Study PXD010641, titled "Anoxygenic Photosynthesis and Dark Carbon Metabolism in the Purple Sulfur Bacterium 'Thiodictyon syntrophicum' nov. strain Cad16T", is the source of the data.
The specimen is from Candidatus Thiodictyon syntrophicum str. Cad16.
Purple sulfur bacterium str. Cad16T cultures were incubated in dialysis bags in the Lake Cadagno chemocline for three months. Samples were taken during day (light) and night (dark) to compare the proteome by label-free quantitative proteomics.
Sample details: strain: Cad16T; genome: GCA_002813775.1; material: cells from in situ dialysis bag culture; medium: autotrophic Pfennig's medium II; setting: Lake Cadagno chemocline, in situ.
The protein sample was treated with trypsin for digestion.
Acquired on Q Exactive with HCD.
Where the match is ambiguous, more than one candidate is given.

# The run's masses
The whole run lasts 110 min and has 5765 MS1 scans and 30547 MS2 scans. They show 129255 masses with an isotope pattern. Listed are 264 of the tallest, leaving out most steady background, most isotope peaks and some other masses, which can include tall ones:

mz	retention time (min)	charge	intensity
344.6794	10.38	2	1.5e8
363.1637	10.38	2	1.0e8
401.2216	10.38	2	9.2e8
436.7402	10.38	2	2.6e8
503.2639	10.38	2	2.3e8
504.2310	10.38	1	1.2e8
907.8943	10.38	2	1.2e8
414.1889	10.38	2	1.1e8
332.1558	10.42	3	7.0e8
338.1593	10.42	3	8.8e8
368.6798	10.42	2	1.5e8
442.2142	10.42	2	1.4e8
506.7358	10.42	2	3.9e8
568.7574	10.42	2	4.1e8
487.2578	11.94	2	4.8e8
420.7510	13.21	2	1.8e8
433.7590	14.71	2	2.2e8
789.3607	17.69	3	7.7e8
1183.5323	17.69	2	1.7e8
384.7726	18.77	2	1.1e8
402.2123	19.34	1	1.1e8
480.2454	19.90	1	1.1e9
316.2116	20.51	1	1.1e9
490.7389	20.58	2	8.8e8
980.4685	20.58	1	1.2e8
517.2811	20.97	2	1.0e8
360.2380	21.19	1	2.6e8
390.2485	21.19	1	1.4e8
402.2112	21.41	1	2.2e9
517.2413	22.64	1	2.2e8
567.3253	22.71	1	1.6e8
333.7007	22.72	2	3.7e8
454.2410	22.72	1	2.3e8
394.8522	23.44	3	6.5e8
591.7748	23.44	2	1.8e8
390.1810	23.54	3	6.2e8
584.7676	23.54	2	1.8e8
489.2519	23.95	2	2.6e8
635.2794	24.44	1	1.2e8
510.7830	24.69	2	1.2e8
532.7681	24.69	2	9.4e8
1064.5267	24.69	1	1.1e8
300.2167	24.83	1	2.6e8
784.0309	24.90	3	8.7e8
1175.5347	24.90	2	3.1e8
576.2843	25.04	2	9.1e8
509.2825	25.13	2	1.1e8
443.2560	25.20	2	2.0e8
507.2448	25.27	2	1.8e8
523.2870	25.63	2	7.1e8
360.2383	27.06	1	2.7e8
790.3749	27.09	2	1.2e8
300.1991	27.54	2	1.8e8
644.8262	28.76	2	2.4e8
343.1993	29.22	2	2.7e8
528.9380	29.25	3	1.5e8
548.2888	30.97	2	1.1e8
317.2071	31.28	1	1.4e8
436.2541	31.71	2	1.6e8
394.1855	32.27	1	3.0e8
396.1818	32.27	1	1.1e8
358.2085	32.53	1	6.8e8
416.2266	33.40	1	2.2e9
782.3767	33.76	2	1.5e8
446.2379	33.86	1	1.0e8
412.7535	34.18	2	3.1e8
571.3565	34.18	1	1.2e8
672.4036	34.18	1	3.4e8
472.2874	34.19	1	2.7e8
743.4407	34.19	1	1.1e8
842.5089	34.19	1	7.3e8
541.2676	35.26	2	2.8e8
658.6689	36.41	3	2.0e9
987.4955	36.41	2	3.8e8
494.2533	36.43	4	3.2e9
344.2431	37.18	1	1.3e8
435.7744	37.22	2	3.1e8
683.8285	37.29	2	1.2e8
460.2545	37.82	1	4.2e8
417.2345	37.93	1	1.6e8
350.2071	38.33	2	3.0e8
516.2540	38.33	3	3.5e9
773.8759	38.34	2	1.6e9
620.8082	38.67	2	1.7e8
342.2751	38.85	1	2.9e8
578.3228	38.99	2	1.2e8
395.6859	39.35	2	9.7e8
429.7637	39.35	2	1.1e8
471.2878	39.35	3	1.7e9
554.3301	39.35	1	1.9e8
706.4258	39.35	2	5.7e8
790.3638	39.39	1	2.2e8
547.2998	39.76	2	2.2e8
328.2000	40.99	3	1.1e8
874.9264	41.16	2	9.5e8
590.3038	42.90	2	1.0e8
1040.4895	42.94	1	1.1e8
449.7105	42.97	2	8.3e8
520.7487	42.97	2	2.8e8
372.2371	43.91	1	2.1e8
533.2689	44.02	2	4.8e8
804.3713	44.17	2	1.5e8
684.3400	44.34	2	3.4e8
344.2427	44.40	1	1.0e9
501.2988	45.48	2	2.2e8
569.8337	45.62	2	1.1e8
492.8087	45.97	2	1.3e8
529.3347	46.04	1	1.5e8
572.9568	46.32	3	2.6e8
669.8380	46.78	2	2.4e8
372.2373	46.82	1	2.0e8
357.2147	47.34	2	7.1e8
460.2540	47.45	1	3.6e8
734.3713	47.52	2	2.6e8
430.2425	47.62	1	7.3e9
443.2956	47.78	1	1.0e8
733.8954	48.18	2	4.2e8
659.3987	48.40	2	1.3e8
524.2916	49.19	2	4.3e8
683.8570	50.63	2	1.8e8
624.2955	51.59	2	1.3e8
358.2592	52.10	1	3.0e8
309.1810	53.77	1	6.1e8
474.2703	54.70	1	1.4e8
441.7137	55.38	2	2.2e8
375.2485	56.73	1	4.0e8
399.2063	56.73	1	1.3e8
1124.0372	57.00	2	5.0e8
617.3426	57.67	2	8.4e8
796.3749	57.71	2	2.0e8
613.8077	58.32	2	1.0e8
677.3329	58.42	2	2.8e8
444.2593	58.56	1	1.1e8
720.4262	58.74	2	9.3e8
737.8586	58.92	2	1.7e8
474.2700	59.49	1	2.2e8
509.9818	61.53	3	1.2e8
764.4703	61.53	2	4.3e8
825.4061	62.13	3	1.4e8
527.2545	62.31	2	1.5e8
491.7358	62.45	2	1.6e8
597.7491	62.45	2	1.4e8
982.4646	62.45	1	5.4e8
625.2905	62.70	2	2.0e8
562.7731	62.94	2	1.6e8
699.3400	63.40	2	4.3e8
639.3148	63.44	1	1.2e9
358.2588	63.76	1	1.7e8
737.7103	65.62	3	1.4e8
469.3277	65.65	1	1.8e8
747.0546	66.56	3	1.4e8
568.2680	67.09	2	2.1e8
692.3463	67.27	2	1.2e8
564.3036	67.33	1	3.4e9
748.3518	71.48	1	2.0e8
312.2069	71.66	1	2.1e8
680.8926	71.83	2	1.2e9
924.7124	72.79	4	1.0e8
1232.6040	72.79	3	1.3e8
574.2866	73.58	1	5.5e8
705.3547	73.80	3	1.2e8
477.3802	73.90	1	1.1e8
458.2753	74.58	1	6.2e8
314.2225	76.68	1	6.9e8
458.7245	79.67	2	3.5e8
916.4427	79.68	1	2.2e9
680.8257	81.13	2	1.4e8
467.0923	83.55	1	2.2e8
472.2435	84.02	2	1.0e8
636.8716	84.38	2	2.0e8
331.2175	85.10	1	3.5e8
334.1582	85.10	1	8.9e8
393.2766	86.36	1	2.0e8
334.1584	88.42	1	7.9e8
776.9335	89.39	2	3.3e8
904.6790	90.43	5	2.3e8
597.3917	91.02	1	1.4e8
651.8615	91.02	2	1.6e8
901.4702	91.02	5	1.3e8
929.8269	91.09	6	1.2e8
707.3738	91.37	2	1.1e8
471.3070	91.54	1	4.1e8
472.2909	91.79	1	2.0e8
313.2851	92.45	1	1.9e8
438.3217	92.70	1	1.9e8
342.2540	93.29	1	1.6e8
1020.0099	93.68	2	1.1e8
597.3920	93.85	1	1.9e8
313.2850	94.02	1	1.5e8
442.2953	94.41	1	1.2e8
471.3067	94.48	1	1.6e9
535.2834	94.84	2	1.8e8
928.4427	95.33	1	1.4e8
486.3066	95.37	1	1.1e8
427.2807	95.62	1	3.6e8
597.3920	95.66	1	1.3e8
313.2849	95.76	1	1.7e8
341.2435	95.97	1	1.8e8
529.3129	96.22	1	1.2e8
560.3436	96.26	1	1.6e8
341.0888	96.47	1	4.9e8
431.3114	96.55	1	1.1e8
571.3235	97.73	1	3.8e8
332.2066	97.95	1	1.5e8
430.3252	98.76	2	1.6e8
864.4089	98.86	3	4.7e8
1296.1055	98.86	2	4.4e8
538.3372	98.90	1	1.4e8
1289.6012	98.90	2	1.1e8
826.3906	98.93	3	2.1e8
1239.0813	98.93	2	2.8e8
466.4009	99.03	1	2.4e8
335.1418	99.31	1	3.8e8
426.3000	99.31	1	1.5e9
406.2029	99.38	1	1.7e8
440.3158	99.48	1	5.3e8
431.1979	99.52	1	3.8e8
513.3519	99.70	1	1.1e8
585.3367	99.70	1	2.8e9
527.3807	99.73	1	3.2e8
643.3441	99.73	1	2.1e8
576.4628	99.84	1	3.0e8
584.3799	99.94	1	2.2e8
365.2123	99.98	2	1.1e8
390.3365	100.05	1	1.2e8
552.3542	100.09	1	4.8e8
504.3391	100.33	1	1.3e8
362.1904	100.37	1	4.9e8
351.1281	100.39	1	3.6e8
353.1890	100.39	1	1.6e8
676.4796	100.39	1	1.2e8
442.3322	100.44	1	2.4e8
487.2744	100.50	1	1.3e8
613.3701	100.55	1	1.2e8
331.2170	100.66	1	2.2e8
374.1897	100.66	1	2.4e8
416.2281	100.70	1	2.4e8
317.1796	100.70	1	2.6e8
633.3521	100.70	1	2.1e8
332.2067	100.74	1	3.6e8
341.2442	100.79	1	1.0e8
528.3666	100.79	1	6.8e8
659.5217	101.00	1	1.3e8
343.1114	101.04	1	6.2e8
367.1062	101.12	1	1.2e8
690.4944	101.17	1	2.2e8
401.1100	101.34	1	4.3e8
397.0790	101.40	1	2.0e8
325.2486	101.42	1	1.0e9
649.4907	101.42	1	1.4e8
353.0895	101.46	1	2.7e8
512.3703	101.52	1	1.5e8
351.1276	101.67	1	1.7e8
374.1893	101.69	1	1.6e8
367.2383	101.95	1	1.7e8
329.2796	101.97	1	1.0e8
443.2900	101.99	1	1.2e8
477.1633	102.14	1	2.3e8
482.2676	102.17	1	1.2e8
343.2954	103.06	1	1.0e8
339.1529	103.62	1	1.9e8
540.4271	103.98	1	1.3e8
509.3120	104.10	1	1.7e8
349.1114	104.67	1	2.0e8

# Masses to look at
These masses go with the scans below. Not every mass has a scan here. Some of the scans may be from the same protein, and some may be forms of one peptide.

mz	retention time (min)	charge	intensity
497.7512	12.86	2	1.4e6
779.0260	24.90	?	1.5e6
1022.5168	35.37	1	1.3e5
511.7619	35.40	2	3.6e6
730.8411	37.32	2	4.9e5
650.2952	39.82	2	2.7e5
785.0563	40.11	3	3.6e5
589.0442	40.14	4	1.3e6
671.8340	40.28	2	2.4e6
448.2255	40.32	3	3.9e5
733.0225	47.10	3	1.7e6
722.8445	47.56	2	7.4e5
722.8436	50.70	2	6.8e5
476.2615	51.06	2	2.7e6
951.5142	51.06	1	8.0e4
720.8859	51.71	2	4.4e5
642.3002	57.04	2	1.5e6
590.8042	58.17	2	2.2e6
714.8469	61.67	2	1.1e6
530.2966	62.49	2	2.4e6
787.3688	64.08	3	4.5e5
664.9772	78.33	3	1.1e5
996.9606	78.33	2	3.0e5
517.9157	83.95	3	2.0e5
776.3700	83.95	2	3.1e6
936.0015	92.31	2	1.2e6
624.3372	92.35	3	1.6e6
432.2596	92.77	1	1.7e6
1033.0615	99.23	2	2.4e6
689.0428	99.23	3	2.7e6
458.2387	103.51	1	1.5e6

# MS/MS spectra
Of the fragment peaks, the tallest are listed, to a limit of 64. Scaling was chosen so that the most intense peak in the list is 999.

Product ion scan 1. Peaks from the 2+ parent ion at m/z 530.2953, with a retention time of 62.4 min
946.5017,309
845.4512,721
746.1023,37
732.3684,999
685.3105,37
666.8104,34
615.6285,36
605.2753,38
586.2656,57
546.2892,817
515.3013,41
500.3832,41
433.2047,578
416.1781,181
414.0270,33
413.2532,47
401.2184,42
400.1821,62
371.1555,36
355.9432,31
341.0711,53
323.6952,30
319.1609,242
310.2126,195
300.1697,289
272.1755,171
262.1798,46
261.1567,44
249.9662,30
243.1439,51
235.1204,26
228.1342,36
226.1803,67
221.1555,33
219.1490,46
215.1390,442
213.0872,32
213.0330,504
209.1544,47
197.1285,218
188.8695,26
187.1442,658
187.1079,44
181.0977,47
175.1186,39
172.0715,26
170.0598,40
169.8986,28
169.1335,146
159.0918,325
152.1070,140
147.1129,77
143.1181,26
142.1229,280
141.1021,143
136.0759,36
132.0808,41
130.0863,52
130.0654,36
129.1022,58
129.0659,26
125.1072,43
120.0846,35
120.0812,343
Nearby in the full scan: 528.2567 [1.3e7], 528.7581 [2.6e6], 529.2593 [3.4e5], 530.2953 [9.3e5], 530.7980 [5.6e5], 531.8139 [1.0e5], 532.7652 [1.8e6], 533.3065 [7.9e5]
Interpreted peaks: 129.1022 (y1-H2O+), 130.0863 (y1-NH3+), 147.1129 (y1+), 159.0918 (imm. W), 172.0715 (int(NG)), 187.1442 (a2+), 197.1285 (b2-H2O+), 215.1390 (b2+), 228.1342 (int(IN)), 272.1755 (int(LW-CO)), 300.1697 (int(LW)), 310.2126 (b3-H2O+), 319.1609 (y3+), 400.1821 (int(INGD)), 401.2184 (int(TLW)), 413.2532 (int(LWI)), 416.1781 (y4-NH3+), 433.2047 (y4+), 546.2892 (y5+), 732.3684 (y6+), 845.4512 (y7+), 946.5017 (y8+)
Candidate: LTLWINGDK
Reliability: 0.99

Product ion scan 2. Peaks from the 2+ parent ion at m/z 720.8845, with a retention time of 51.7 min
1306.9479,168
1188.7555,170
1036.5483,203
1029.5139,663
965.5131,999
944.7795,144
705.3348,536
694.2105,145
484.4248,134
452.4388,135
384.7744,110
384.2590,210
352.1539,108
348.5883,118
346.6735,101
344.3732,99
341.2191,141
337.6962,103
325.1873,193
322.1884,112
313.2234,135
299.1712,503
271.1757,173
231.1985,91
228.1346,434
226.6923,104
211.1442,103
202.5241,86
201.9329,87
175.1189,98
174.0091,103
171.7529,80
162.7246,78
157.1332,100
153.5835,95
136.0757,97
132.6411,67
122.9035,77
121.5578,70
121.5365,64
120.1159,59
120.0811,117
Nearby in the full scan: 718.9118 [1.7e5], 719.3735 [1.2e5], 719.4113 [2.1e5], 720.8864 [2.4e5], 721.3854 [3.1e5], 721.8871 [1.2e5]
Interpreted peaks: 175.1189 (y1+), 228.1346 (b3+), 313.2234 (a4+), 325.1873 (int(PLN)), 341.2191 (b4+), 705.3348 (y6+), 965.5131 (y9-CH4SO+), 1029.5139 (y9+), 1036.5483 (y10-CH4SO+)
Candidate: GGLIAPLNPSAQM(+15.99)R
Reliability: 0.75

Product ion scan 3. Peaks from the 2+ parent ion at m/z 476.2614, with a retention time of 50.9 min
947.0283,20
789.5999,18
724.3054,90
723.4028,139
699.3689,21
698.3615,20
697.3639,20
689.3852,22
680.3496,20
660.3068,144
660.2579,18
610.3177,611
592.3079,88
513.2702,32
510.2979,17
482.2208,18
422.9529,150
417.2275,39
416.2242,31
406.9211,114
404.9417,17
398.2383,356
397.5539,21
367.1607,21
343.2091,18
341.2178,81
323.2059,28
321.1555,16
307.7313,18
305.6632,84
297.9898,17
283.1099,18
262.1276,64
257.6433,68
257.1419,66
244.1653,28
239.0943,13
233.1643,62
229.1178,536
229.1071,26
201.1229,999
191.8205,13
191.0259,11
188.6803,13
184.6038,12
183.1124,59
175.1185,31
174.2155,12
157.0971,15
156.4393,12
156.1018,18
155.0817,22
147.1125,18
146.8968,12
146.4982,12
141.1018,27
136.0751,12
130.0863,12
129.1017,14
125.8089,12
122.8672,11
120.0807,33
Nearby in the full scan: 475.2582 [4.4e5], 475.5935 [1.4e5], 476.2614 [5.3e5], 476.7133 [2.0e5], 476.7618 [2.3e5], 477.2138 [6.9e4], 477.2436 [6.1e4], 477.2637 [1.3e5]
Interpreted peaks: 129.1017 (y1-H2O+), 130.0863 (y1-NH3+), 147.1125 (y1+), 155.0817 (int(GP)), 201.1229 (a2+), 229.1178 (b2+), 244.1653 (y2+), 305.6632 (y6++), 323.2059 (y3-H2O+), 341.2178 (y3+), 367.1607 (int(PDGP)), 398.2383 (y4+), 513.2702 (y5+), 592.3079 (y6-H2O+), 610.3177 (y6+), 723.4028 (y7+)
Candidate: DLLPDGPPK
Reliability: 0.99

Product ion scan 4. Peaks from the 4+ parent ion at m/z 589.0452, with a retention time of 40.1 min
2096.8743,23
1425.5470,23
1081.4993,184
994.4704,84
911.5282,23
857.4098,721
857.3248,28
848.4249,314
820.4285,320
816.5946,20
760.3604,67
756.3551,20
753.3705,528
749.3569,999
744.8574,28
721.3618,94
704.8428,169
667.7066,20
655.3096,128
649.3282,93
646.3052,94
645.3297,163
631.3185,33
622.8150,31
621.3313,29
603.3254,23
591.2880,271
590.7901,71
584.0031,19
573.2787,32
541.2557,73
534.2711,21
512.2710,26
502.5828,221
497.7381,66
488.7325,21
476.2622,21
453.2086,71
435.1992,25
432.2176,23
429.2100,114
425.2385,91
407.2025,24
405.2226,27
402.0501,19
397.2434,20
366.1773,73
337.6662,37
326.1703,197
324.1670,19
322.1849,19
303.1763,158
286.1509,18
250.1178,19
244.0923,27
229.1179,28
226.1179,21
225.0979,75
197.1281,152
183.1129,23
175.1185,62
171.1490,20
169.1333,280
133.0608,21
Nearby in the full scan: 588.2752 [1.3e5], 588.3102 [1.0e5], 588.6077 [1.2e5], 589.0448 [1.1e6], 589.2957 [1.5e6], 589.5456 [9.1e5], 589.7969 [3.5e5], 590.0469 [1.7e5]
Interpreted peaks: 169.1333 (int(VP-CO)), 175.1185 (y1+), 197.1281 (int(VP)), 225.0979 (int(SH)), 229.1179 (int(VE)), 286.1509 (y2-NH3+), 303.1763 (y2+), 324.1670 (int(VSH)), 326.1703 (int(PVE)), 337.6662 (b6-H2O++), 366.1773 (b7-H2O++), 405.2226 (b3+), 425.2385 (int(VPVE)), 429.2100 (y7++), 432.2176 (y3+), 453.2086 (int(EVSH)), 476.2622 (b4+), 488.7325 (y8-H2O++), 497.7381 (y8++), 502.5828 (y13+++), 512.2710 (int(PVEVS)), 541.2557 (y9++), 573.2787 (b5-H2O+), 590.7901 (y10++), 591.2880 (b5+), 645.3297 (y5+), 646.3052 (y11-H2O++), 649.3282 (int(PVEVSH)), 655.3096 (y11++), 704.8428 (y12++), 721.3618 (a7+), 744.8574 (y13-NH3++), 749.3569 (b7+), 753.3705 (y13++), 760.3604 (y6+), 820.4285 (a8+), 848.4249 (b8+), 857.4098 (y7+), 994.4704 (y8+), 1081.4993 (y9+)
Candidate: RFTADTGVPVEVSHPDNVEQR
Reliability: 0.99

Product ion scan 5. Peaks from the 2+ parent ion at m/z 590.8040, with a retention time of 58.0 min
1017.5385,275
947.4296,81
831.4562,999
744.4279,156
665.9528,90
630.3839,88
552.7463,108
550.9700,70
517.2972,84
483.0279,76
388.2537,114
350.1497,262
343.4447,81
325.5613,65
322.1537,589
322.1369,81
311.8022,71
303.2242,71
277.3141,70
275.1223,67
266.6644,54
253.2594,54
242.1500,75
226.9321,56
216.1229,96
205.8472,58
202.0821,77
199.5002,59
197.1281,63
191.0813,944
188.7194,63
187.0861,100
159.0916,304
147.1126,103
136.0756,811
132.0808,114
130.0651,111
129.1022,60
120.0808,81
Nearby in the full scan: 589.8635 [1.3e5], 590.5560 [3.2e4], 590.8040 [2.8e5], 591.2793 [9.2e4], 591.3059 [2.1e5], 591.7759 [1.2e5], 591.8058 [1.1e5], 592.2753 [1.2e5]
Interpreted peaks: 129.1022 (y1-H2O+), 136.0756 (imm. Y), 147.1126 (y1+), 159.0916 (imm. W), 202.0821 (int(SN)), 242.1500 (int(GAL)), 322.1537 (a2+), 350.1497 (b2+), 388.2537 (y4+), 517.2972 (y5+), 630.3839 (y6+), 744.4279 (y7+), 831.4562 (y8+), 1017.5385 (y9+)
Candidate: YWSNLEGALK
Reliability: 0.99

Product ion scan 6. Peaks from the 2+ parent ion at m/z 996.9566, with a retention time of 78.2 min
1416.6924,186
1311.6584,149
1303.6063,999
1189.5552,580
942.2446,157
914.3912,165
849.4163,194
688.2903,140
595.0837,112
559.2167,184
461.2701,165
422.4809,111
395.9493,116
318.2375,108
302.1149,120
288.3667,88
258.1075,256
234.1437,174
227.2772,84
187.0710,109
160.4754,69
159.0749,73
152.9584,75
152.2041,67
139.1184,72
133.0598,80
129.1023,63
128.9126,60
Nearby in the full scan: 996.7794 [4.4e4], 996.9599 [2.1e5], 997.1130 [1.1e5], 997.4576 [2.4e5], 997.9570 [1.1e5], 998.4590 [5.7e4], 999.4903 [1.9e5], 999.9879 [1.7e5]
Interpreted peaks: 129.1023 (y1-H2O+), 159.0749 (a2+), 187.0710 (b2+), 234.1437 (y2+), 258.1075 (b3+), 302.1149 (int(WD)), 461.2701 (y4+), 559.2167 (b6-H2O+), 849.4163 (y7+), 1189.5552 (y10+), 1303.6063 (y11+), 1416.6924 (y12+)
Candidate: GEAAM(+15.99)TINGPWSWDNLSK
Reliability: 0.90

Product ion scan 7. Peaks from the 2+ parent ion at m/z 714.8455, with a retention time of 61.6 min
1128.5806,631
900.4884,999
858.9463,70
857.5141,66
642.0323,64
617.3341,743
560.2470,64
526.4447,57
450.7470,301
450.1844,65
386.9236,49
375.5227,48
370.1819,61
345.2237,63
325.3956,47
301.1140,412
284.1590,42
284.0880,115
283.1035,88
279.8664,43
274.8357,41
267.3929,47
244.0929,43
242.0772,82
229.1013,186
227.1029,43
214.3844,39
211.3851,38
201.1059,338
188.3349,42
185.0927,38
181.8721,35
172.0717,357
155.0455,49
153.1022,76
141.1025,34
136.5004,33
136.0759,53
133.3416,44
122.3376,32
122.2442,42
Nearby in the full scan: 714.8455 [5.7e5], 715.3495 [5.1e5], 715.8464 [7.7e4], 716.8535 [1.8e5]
Interpreted peaks: 155.0455 (b2-NH3+), 172.0717 (b2+), 185.0927 (int(PS)), 201.1059 (int(PM-CO)), 227.1029 (int(EP)), 229.1013 (int(PM)), 283.1035 (b3-H2O+), 284.0880 (b3-NH3+), 284.1590 (int(PSV)), 301.1140 (b3+), 450.7470 (y8++), 617.3341 (y5+), 900.4884 (y8+), 1128.5806 (y10+)
Candidate: NGEPMPSVPEMIK
Reliability: 0.90

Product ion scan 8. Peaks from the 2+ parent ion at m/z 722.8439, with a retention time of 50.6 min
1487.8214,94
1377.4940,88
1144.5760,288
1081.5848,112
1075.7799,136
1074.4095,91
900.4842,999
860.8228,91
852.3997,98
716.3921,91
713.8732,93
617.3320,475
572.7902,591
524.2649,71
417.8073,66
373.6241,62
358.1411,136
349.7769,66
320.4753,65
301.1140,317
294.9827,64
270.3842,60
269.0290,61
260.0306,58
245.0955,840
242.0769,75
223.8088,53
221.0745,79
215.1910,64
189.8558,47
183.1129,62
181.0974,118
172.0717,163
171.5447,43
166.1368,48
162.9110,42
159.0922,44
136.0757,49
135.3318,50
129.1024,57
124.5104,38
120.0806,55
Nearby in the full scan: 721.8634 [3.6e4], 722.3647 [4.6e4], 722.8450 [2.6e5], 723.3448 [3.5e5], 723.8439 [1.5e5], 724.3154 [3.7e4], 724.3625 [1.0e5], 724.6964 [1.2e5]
Compared with scan 7, the neutral mass is about 16.00 Da heavier. Shared peaks include scan 7's b2+, b3+, y5+ and y8+. Moved by the same mass: scan 7's y10+ to 1144.5760.
Interpreted peaks: 129.1024 (y1-H2O+), 172.0717 (b2+), 245.0955 (int(PM(+15.99))), 301.1140 (b3+), 358.1411 (int(PEM)), 524.2649 (y9++), 572.7902 (y10++), 617.3320 (y5+), 900.4842 (y8+), 1144.5760 (y10+)
Candidate: NGEPM(+15.99)PSVPEMIK
Reliability: 0.99

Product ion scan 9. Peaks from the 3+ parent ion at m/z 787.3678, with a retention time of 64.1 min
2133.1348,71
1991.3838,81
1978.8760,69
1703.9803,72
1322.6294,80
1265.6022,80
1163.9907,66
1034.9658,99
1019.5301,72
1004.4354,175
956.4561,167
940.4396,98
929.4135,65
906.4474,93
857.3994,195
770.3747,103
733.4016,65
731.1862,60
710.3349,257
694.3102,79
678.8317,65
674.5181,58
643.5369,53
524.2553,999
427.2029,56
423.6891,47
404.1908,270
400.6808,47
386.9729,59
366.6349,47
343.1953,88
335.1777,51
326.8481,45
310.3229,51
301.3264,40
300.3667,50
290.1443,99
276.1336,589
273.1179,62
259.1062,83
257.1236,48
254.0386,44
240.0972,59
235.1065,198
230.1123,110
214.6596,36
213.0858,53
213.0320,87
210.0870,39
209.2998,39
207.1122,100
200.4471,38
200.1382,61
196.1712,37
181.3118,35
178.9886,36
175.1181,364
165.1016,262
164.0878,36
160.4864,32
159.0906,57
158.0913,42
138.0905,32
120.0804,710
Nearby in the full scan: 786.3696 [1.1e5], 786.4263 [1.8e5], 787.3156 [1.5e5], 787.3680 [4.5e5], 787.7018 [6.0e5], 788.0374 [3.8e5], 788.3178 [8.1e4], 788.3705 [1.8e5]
Interpreted peaks: 120.0804 (imm. F), 158.0913 (y1-NH3+), 159.0906 (imm. W), 175.1181 (y1+), 213.0858 (int(PD)), 257.1236 (int(QQ)), 259.1062 (b2-NH3+), 273.1179 (y2-NH3+), 276.1336 (b2+), 290.1443 (y2+), 404.1908 (b3+), 427.2029 (y3+), 524.2553 (y4+), 710.3349 (y5+), 857.3994 (y6+), 929.4135 (y16++), 940.4396 (y7-CH4SO+), 956.4561 (b9-H2O+), 1004.4354 (y7+), 1265.6022 (y10-CH4SO+), 1322.6294 (y11-CH4SO+)
Candidate: FQQVASNAQGPDIM(+15.99)FWPHDR
Reliability: 0.99

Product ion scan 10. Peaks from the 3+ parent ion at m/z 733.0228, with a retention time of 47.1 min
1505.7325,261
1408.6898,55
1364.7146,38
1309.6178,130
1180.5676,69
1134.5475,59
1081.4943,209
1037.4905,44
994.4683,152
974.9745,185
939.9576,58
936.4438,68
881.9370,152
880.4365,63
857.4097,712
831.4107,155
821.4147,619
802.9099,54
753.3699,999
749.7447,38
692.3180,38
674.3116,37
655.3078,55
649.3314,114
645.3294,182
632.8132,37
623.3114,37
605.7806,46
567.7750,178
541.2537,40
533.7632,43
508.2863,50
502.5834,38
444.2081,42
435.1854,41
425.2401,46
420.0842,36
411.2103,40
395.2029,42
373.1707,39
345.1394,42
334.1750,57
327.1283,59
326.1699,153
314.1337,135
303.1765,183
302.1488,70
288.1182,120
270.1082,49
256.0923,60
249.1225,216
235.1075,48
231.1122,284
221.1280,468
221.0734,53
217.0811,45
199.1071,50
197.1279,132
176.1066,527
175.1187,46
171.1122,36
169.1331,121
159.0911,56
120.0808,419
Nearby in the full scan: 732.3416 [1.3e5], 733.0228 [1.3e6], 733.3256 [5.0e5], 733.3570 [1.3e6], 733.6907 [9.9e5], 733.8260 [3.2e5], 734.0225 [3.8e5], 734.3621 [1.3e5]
Compared with scan 4, the neutral mass is about 156.11 Da lighter. Recurring here: that scan's y2+, y5+, y7+, y8+, y9+, y9++, y11++ and y13++. Moved by the same mass: scan 4's b3+ to 249.1225 (b2+ here), b5+ to 435.1854 (b4+ here), b8+ to 692.3180 (b7+ here).
Interpreted peaks: 120.0808 (imm. F), 169.1331 (int(VP-CO)), 175.1187 (y1+), 197.1279 (int(VP)), 217.0811 (int(DT)), 221.1280 (a2+), 231.1122 (b2-H2O+), 249.1225 (b2+), 270.1082 (int(TAD-H2O)), 288.1182 (int(TAD)), 302.1488 (b3-H2O+), 303.1765 (y2+), 326.1699 (int(PVE)), 327.1283 (int(PDN)), 345.1394 (int(ADTG)), 373.1707 (int(DTGV)), 425.2401 (int(VPVE)), 435.1854 (b4+), 541.2537 (y9++), 645.3294 (y5+), 649.3314 (int(PVEVSH)), 655.3078 (y11++), 674.3116 (b7-H2O+), 692.3180 (b7+), 753.3699 (y13++), 802.9099 (y14++), 831.4107 (y15++), 857.4097 (y7+), 881.9370 (y16++), 974.9745 (y18++), 994.4683 (y8+), 1081.4943 (y9+), 1180.5676 (y10+), 1309.6178 (y11+), 1408.6898 (y12+), 1505.7325 (y13+)
Candidate: FTADTGVPVEVSHPDNVEQR
Reliability: 0.99

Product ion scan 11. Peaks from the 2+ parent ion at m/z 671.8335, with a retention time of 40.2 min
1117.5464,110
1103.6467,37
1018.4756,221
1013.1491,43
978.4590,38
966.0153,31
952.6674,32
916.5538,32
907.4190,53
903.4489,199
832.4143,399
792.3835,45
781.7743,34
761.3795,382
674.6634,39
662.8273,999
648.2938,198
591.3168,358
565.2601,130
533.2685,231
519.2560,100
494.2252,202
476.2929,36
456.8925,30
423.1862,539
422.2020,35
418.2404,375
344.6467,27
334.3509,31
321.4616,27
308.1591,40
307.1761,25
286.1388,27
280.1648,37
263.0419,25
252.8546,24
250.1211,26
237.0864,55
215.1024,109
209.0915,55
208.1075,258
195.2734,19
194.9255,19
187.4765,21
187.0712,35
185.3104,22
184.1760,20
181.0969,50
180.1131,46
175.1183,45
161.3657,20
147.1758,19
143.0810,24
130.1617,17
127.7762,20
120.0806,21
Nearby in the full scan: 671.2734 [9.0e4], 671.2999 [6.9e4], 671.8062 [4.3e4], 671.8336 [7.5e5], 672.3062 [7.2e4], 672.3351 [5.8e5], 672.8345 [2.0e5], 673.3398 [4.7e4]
Interpreted peaks: 143.0810 (int(AA)), 175.1183 (y1+), 187.0712 (int(DA)), 208.1075 (b2-H2O+), 209.0915 (b2-NH3+), 215.1024 (int(VD)), 286.1388 (int(VDA)), 307.1761 (b3-H2O+), 308.1591 (b3-NH3+), 418.2404 (y4+), 422.2020 (b4-H2O+), 423.1862 (b4-NH3+), 494.2252 (b5-NH3+), 533.2685 (y5+), 565.2601 (b6-NH3+), 648.2938 (y6+), 662.8273 (prec-H2O++), 761.3795 (y7+), 792.3835 (b8-H2O+), 832.4143 (y8+), 903.4489 (y9+), 907.4190 (b9-H2O+), 978.4590 (b10-H2O+), 1018.4756 (y10+), 1117.5464 (y11+)
Candidate: QPVDAALDDAATR
Reliability: 0.99

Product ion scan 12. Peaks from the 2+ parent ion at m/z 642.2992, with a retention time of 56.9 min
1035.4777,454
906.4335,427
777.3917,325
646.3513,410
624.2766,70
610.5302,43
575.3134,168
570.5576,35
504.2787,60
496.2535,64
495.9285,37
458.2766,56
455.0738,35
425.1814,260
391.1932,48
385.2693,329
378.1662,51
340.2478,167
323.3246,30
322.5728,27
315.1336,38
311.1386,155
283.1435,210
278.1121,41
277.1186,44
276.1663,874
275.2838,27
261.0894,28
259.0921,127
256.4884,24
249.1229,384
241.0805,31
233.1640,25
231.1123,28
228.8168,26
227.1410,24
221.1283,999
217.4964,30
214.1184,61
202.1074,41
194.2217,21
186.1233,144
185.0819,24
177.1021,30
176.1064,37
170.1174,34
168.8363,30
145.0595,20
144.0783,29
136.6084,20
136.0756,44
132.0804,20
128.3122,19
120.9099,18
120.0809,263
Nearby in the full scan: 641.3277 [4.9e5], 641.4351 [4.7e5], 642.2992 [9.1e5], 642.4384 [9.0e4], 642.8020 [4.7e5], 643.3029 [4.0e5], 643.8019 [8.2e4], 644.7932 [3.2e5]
Interpreted peaks: 120.0809 (imm. F), 221.1283 (a2+), 231.1123 (b2-H2O+), 241.0805 (int(EE-H2O)), 249.1229 (b2+), 259.0921 (int(EE)), 261.0894 (int(EM)), 276.1663 (y2+), 277.1186 (int(FE)), 378.1662 (b3+), 391.1932 (y3+), 504.2787 (y4+), 575.3134 (y5+), 646.3513 (y6+), 777.3917 (y7+), 906.4335 (y8+), 1035.4777 (y9+)
Candidate: TFEEMAALDTR
Reliability: 0.99

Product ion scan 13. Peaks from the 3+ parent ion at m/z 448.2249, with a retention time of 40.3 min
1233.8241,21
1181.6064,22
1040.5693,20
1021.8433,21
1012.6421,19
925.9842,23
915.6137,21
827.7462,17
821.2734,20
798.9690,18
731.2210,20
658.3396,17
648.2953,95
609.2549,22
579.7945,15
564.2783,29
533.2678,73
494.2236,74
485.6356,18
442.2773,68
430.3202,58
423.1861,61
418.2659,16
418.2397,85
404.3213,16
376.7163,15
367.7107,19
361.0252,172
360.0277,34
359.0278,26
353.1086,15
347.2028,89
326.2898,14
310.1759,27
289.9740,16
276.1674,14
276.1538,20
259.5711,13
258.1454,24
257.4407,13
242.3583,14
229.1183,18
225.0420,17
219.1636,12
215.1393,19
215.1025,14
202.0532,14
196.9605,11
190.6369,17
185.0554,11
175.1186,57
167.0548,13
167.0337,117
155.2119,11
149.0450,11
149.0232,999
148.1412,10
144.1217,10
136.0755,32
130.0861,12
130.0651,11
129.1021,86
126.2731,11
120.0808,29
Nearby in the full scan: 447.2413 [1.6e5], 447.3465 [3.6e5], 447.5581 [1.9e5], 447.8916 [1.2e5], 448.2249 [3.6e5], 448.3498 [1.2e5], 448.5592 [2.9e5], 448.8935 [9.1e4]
The same neutral mass as scan 11, in a different charge state and at about the same time. Recurring here: scan 11's y1+, y4+, y5+ and y6+.
Interpreted peaks: 175.1186 (y1+), 276.1674 (y2+), 347.2028 (y3+), 418.2397 (y4+), 423.1861 (b4-NH3+), 494.2236 (b5-NH3+), 533.2678 (y5+), 564.2783 (b6-H2O+), 648.2953 (y6+)
Candidate: QPVDAALDDAATR
Reliability: 0.99

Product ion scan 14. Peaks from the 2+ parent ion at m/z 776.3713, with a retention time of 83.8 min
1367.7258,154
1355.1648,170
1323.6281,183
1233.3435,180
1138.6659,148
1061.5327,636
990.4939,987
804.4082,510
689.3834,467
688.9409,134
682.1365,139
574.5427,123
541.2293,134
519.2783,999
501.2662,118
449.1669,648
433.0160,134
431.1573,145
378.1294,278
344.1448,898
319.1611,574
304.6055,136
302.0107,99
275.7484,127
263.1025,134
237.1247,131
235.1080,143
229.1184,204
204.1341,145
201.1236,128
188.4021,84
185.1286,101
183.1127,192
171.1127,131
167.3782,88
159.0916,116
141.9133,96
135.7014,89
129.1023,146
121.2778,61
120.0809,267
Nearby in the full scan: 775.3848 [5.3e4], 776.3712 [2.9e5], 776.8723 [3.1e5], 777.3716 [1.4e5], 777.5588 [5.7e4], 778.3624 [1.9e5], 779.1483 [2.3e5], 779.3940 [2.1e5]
Interpreted peaks: 120.0809 (imm. F), 129.1023 (y1-H2O+), 159.0916 (imm. W), 171.1127 (int(AV)), 201.1236 (a2+), 204.1341 (y2+), 229.1184 (b2+), 235.1080 (int(DF-CO)), 263.1025 (int(DF)), 319.1611 (y3+), 344.1448 (b3+), 378.1294 (int(DDF)), 449.1669 (int(DDFA)), 501.2662 (y5-H2O+), 519.2783 (y5+), 689.3834 (y7+), 804.4082 (y8+), 990.4939 (y9+), 1061.5327 (y10+), 1323.6281 (y12+)
Candidate: IDDFAWDAVSIDGK
Reliability: 0.99

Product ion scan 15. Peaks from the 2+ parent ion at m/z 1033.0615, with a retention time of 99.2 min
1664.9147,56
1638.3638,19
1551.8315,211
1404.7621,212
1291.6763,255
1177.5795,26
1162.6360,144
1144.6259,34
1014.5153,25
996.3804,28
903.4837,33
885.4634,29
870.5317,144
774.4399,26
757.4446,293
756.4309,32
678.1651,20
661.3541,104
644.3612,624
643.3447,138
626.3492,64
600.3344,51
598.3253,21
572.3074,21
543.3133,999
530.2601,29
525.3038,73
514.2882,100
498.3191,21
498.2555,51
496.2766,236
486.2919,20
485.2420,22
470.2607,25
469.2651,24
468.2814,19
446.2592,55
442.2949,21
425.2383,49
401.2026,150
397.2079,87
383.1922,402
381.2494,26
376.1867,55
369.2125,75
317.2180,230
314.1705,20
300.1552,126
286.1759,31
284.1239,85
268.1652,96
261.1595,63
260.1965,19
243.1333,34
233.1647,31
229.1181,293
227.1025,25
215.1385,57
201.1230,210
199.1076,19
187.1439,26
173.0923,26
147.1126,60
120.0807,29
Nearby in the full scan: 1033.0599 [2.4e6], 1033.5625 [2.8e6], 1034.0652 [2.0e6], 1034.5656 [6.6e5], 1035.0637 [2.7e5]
Interpreted peaks: 120.0807 (imm. F), 147.1126 (y1+), 173.0923 (int(AT)), 187.1439 (int(TL-CO)), 199.1076 (int(TP)), 201.1230 (a2+), 215.1385 (int(TL)), 227.1025 (int(PE)), 229.1181 (b2+), 233.1647 (int(LF-CO)), 243.1333 (int(LE)), 260.1965 (y2+), 261.1595 (int(LF)), 268.1652 (int(LAT-H2O)), 284.1239 (int(PEG)), 286.1759 (int(LAT)), 300.1552 (b3+), 317.2180 (y3+), 383.1922 (b4-H2O+), 397.2079 (int(PEGL)), 401.2026 (b4+), 446.2592 (y4+), 486.2919 (a5+), 496.2766 (b5-H2O+), 514.2882 (b5+), 525.3038 (y5-H2O+), 543.3133 (y5+), 626.3492 (y6-H2O+), 643.3447 (b6-H2O+), 644.3612 (y6+), 661.3541 (b6+), 756.4309 (b7-H2O+), 757.4446 (y7+), 774.4399 (b7+), 870.5317 (y8+), 885.4634 (b8-H2O+), 903.4837 (b8+), 1014.5153 (b9-H2O+), 1144.6259 (y10-H2O+), 1162.6360 (y10+), 1177.5795 (b10-H2O+), 1291.6763 (y11+), 1404.7621 (y12+), 1551.8315 (y13+), 1664.9147 (y14+)
Candidate: DLATLFLEEYLLTPEGLK
Reliability: 0.99

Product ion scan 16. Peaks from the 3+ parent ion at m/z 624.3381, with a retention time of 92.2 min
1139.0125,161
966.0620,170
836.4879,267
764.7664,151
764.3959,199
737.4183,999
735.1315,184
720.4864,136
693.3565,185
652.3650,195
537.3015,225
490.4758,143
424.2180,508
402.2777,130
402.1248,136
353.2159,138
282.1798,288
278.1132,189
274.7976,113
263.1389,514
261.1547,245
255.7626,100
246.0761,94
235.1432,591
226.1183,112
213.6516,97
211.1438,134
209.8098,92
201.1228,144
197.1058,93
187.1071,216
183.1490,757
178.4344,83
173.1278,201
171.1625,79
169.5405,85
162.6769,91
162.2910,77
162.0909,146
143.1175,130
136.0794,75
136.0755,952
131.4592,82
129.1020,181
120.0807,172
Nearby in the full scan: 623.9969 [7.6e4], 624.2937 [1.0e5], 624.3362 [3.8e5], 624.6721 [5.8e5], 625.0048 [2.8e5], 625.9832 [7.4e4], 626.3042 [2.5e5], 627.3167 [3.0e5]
Interpreted peaks: 129.1020 (y1-H2O+), 136.0755 (imm. Y), 173.1278 (int(SL-CO)), 183.1490 (int(PI-CO)), 187.1071 (int(VS)), 201.1228 (int(SL)), 211.1438 (int(PI)), 235.1432 (a2+), 261.1547 (y2+), 263.1389 (b2+), 278.1132 (int(YN)), 282.1798 (int(PIA)), 353.2159 (int(PIAA)), 424.2180 (y3+), 537.3015 (y4+), 693.3565 (b6+), 737.4183 (y6+), 764.3959 (b7+), 836.4879 (y7+)
Candidate: VYGYPIAAEAVSLIYNK
Reliability: 0.99

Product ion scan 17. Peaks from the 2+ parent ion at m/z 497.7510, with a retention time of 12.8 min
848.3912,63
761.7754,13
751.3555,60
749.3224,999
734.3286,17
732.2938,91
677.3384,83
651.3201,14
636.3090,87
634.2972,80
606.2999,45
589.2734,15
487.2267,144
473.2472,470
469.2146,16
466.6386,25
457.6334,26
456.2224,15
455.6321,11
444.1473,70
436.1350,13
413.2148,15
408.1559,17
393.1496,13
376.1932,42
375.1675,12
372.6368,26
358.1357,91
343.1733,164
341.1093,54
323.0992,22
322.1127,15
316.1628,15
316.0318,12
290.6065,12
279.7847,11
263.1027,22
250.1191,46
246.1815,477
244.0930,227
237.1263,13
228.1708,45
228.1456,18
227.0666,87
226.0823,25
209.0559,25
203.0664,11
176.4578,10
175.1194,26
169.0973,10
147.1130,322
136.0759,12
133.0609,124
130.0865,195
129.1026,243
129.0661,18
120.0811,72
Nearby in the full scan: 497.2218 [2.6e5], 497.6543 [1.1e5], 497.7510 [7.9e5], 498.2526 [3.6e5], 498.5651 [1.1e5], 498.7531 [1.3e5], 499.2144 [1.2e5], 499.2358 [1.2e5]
Interpreted peaks: 120.0811 (imm. F), 129.1026 (y1-H2O+), 130.0865 (y1-NH3+), 147.1130 (y1+), 228.1456 (b2+), 228.1708 (y2-H2O+), 244.0930 (int(ADG)), 246.1815 (y2+), 263.1027 (int(FD)), 343.1733 (b3+), 375.1675 (b7++), 469.2146 (b5-H2O+), 487.2267 (b5+), 606.2999 (a6+), 634.2972 (b6+), 732.2938 (b7-NH3+), 749.3224 (b7+), 848.3912 (b8+)
Candidate: RADGSFDVK
Reliability: 0.99

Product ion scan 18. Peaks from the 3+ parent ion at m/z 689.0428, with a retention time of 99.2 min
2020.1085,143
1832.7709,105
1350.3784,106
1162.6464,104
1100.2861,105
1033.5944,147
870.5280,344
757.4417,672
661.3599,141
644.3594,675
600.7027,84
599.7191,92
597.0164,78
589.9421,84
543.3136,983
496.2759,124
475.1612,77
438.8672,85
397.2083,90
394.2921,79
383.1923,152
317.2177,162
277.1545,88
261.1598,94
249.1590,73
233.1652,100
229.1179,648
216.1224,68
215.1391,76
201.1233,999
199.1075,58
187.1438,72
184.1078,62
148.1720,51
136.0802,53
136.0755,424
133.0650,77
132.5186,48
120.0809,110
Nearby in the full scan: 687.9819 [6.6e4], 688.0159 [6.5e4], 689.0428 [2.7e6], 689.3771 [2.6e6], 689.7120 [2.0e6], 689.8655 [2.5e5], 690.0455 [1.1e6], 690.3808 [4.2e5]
Same neutral mass as scan 15, in a different charge state and at about the same time. The peaks in common include that scan's b2+, b6+, y3+, y5+, y6+, y7+ and y8+.
Interpreted peaks: 120.0809 (imm. F), 136.0755 (imm. Y), 187.1438 (int(TL-CO)), 199.1075 (int(TP)), 201.1233 (a2+), 215.1391 (int(TL)), 229.1179 (b2+), 233.1652 (int(LF-CO)), 249.1590 (int(YL-CO)), 261.1598 (int(LF)), 277.1545 (int(YL)), 317.2177 (y3+), 383.1923 (b4-H2O+), 397.2083 (int(PEGL)), 496.2759 (b5-H2O+), 543.3136 (y5+), 644.3594 (y6+), 661.3599 (b6+), 757.4417 (y7+), 870.5280 (y8+), 1033.5944 (y9+)
Candidate: DLATLFLEEYLLTPEGLK
Reliability: 0.99

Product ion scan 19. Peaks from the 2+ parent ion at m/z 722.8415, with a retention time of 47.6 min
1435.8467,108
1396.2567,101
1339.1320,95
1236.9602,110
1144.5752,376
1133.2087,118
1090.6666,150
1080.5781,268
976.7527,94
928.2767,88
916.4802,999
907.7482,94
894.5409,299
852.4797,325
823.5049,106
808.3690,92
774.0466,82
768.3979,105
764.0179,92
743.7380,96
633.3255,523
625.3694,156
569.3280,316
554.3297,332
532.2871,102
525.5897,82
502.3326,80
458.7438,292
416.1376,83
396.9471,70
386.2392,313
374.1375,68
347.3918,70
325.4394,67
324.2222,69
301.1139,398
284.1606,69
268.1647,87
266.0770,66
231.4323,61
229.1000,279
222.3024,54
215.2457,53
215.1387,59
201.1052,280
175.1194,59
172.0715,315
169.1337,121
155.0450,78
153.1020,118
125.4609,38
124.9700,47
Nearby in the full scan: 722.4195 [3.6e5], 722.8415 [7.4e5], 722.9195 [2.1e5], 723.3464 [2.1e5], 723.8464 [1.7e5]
The same precursor as scan 8, but 3 min earlier. A modification may sit on another residue here, which would move the fragments between the two sites. The peaks in common include that scan's b2+, b3+ and y10+.
Interpreted peaks: 155.0450 (b2-NH3+), 172.0715 (b2+), 284.1606 (int(PSV)), 301.1139 (b3+), 374.1375 (int(PEM(+15.99))), 458.7438 (y8++), 569.3280 (y5-CH4SO+), 633.3255 (y5+), 852.4797 (y8-CH4SO+), 916.4802 (y8+), 1080.5781 (y10-CH4SO+), 1144.5752 (y10+)
Candidate: NGEPMPSVPEM(+15.99)IK
Reliability: 0.90

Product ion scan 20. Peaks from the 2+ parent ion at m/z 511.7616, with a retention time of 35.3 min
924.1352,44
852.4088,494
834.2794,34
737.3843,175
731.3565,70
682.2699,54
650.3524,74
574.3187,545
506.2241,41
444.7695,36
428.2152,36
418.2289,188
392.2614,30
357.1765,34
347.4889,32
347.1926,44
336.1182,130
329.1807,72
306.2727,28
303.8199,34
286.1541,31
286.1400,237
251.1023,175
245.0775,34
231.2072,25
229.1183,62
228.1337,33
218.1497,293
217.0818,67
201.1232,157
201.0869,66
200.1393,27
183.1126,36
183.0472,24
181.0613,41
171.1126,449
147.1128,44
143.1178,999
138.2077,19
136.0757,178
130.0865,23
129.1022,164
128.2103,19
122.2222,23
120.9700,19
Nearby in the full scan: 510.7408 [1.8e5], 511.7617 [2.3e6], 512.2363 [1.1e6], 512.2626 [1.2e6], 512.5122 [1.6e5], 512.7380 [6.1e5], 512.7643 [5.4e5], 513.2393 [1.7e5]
Interpreted peaks: 129.1022 (y1-H2O+), 130.0865 (y1-NH3+), 136.0757 (imm. Y), 143.1178 (a2+), 147.1128 (y1+), 171.1126 (b2+), 200.1393 (y2-H2O+), 201.0869 (int(AE)), 201.1232 (y2-NH3+), 218.1497 (y2+), 228.1337 (int(GVA)), 229.1183 (int(LD)), 286.1400 (b3+), 329.1807 (y3-H2O+), 336.1182 (int(DYG)), 347.1926 (y3+), 357.1765 (int(GVAE)), 418.2289 (y4+), 506.2241 (b5+), 574.3187 (y6+), 737.3843 (y7+), 852.4088 (y8+)
Candidate: GLDYGVAEAK
Reliability: 0.99

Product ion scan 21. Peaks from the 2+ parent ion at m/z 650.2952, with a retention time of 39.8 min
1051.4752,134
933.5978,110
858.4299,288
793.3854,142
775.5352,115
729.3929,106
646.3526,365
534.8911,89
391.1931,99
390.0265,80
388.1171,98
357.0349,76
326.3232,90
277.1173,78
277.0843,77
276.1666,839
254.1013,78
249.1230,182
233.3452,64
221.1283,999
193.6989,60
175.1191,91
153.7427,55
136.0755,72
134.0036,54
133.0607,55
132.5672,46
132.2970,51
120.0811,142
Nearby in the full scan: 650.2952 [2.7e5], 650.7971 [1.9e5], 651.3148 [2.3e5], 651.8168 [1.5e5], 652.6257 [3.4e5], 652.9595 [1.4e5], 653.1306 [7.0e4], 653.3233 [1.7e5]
Against scan 12, this peptide measures about 15.99 Da heavier. Shared peaks include scan 12's b2+, y2+, y3+ and y6+. Moved by the same mass: scan 12's y7+ to 793.3854, y9+ to 1051.4752.
Interpreted peaks: 120.0811 (imm. F), 175.1191 (y1+), 221.1283 (a2+), 249.1230 (b2+), 276.1666 (y2+), 277.0843 (int(EM(+15.99))), 277.1173 (int(FE)), 391.1931 (y3+), 646.3526 (y6+), 729.3929 (y7-CH4SO+), 793.3854 (y7+), 858.4299 (y8-CH4SO+), 1051.4752 (y9+)
Candidate: TFEEM(+15.99)AALDTR
Reliability: 0.90

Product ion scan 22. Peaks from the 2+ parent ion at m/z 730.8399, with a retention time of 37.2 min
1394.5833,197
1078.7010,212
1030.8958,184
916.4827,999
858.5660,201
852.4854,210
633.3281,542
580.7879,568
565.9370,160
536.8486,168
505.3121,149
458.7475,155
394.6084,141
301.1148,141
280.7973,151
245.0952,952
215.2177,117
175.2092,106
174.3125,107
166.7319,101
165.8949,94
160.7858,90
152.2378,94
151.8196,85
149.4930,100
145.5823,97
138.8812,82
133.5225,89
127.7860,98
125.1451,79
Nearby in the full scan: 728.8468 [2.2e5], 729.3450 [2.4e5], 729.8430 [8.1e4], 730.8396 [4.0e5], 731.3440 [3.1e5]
Against scan 8, the neutral mass is about 15.99 Da heavier. Recurring here: that scan's b3+. Moved by the same mass, divided by the ion's charge: that scan's y5+ to 633.3281, y8+ to 916.4827, y10++ to 580.7879.
Interpreted peaks: 301.1148 (b3+), 458.7475 (y8++), 580.7879 (y10++), 633.3281 (y5+), 852.4854 (y8-CH4SO+), 916.4827 (y8+)
Candidate: NGEPM(+15.99)PSVPEM(+15.99)IK
Reliability: 0.90

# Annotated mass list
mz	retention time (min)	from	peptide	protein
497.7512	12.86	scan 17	RADGSFDVK	Maltodextrin-binding protein (A0A2K8U1U8)
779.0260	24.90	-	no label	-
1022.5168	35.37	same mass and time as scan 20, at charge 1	GLDYGVAEAK	Maltodextrin-binding protein (A0A2K8U1U8)
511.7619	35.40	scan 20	GLDYGVAEAK	Maltodextrin-binding protein (A0A2K8U1U8)
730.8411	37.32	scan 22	NGEPM(+15.99)PSVPEM(+15.99)IK	Maltodextrin-binding protein (A0A2K8U1U8)
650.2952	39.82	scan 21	TFEEM(+15.99)AALDTR	Maltodextrin-binding protein (A0A2K8U1U8)
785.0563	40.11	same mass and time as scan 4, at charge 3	RFTADTGVPVEVSHPDNVEQR	Maltodextrin-binding protein (A0A2K8U1U8)
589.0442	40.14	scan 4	RFTADTGVPVEVSHPDNVEQR	Maltodextrin-binding protein (A0A2K8U1U8)
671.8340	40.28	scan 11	QPVDAALDDAATR	Maltodextrin-binding protein (A0A2K8U1U8)
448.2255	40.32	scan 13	QPVDAALDDAATR	Maltodextrin-binding protein (A0A2K8U1U8)
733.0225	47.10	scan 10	FTADTGVPVEVSHPDNVEQR	Maltodextrin-binding protein (A0A2K8U1U8)
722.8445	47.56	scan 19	NGEPMPSVPEM(+15.99)IK	Maltodextrin-binding protein (A0A2K8U1U8)
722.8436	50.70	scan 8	NGEPM(+15.99)PSVPEMIK	Maltodextrin-binding protein (A0A2K8U1U8)
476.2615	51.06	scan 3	DLLPDGPPK	Maltodextrin-binding protein (A0A2K8U1U8)
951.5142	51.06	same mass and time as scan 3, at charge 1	DLLPDGPPK	Maltodextrin-binding protein (A0A2K8U1U8)
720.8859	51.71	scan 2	GGLIAPLNPSAQM(+15.99)R (uncertain)	Maltodextrin-binding protein (A0A2K8U1U8), if the peptide is right
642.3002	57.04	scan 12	TFEEMAALDTR	Maltodextrin-binding protein (A0A2K8U1U8)
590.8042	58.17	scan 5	YWSNLEGALK	Maltodextrin-binding protein (A0A2K8U1U8)
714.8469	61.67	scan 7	NGEPMPSVPEMIK	Maltodextrin-binding protein (A0A2K8U1U8)
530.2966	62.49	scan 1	LTLWINGDK	Maltodextrin-binding protein (A0A2K8U1U8)
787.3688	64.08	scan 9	FQQVASNAQGPDIM(+15.99)FWPHDR	Maltodextrin-binding protein (A0A2K8U1U8)
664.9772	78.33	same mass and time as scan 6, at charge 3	GEAAM(+15.99)TINGPWSWDNLSK	Maltodextrin-binding protein (A0A2K8U1U8)
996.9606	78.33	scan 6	GEAAM(+15.99)TINGPWSWDNLSK	Maltodextrin-binding protein (A0A2K8U1U8)
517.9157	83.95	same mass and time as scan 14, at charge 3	IDDFAWDAVSIDGK	Maltodextrin-binding protein (A0A2K8U1U8)
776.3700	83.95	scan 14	IDDFAWDAVSIDGK	Maltodextrin-binding protein (A0A2K8U1U8)
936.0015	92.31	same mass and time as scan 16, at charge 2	VYGYPIAAEAVSLIYNK	Maltodextrin-binding protein (A0A2K8U1U8)
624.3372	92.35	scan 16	VYGYPIAAEAVSLIYNK	Maltodextrin-binding protein (A0A2K8U1U8)
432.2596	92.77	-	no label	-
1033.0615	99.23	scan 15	DLATLFLEEYLLTPEGLK	Maltodextrin-binding protein (A0A2K8U1U8)
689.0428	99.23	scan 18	DLATLFLEEYLLTPEGLK	Maltodextrin-binding protein (A0A2K8U1U8)
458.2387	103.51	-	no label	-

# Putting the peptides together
- Scans 1, 3, 4, 5, 6, 7, 8, 9, 10, 11, 12, 13, 14, 15, 16, 17, 18, 19, 20, 21 and 22: 15 peptides of Maltodextrin-binding protein (THSYN_00300, A0A2K8U1U8, Candidatus Thiodictyon). These scans cover residues 28-36, 47-87, 110-160, 194-202, 230-239, 243-260, 297-314, 349-371 and 378-390 of its 393 residues. Scan 2 may belong here too.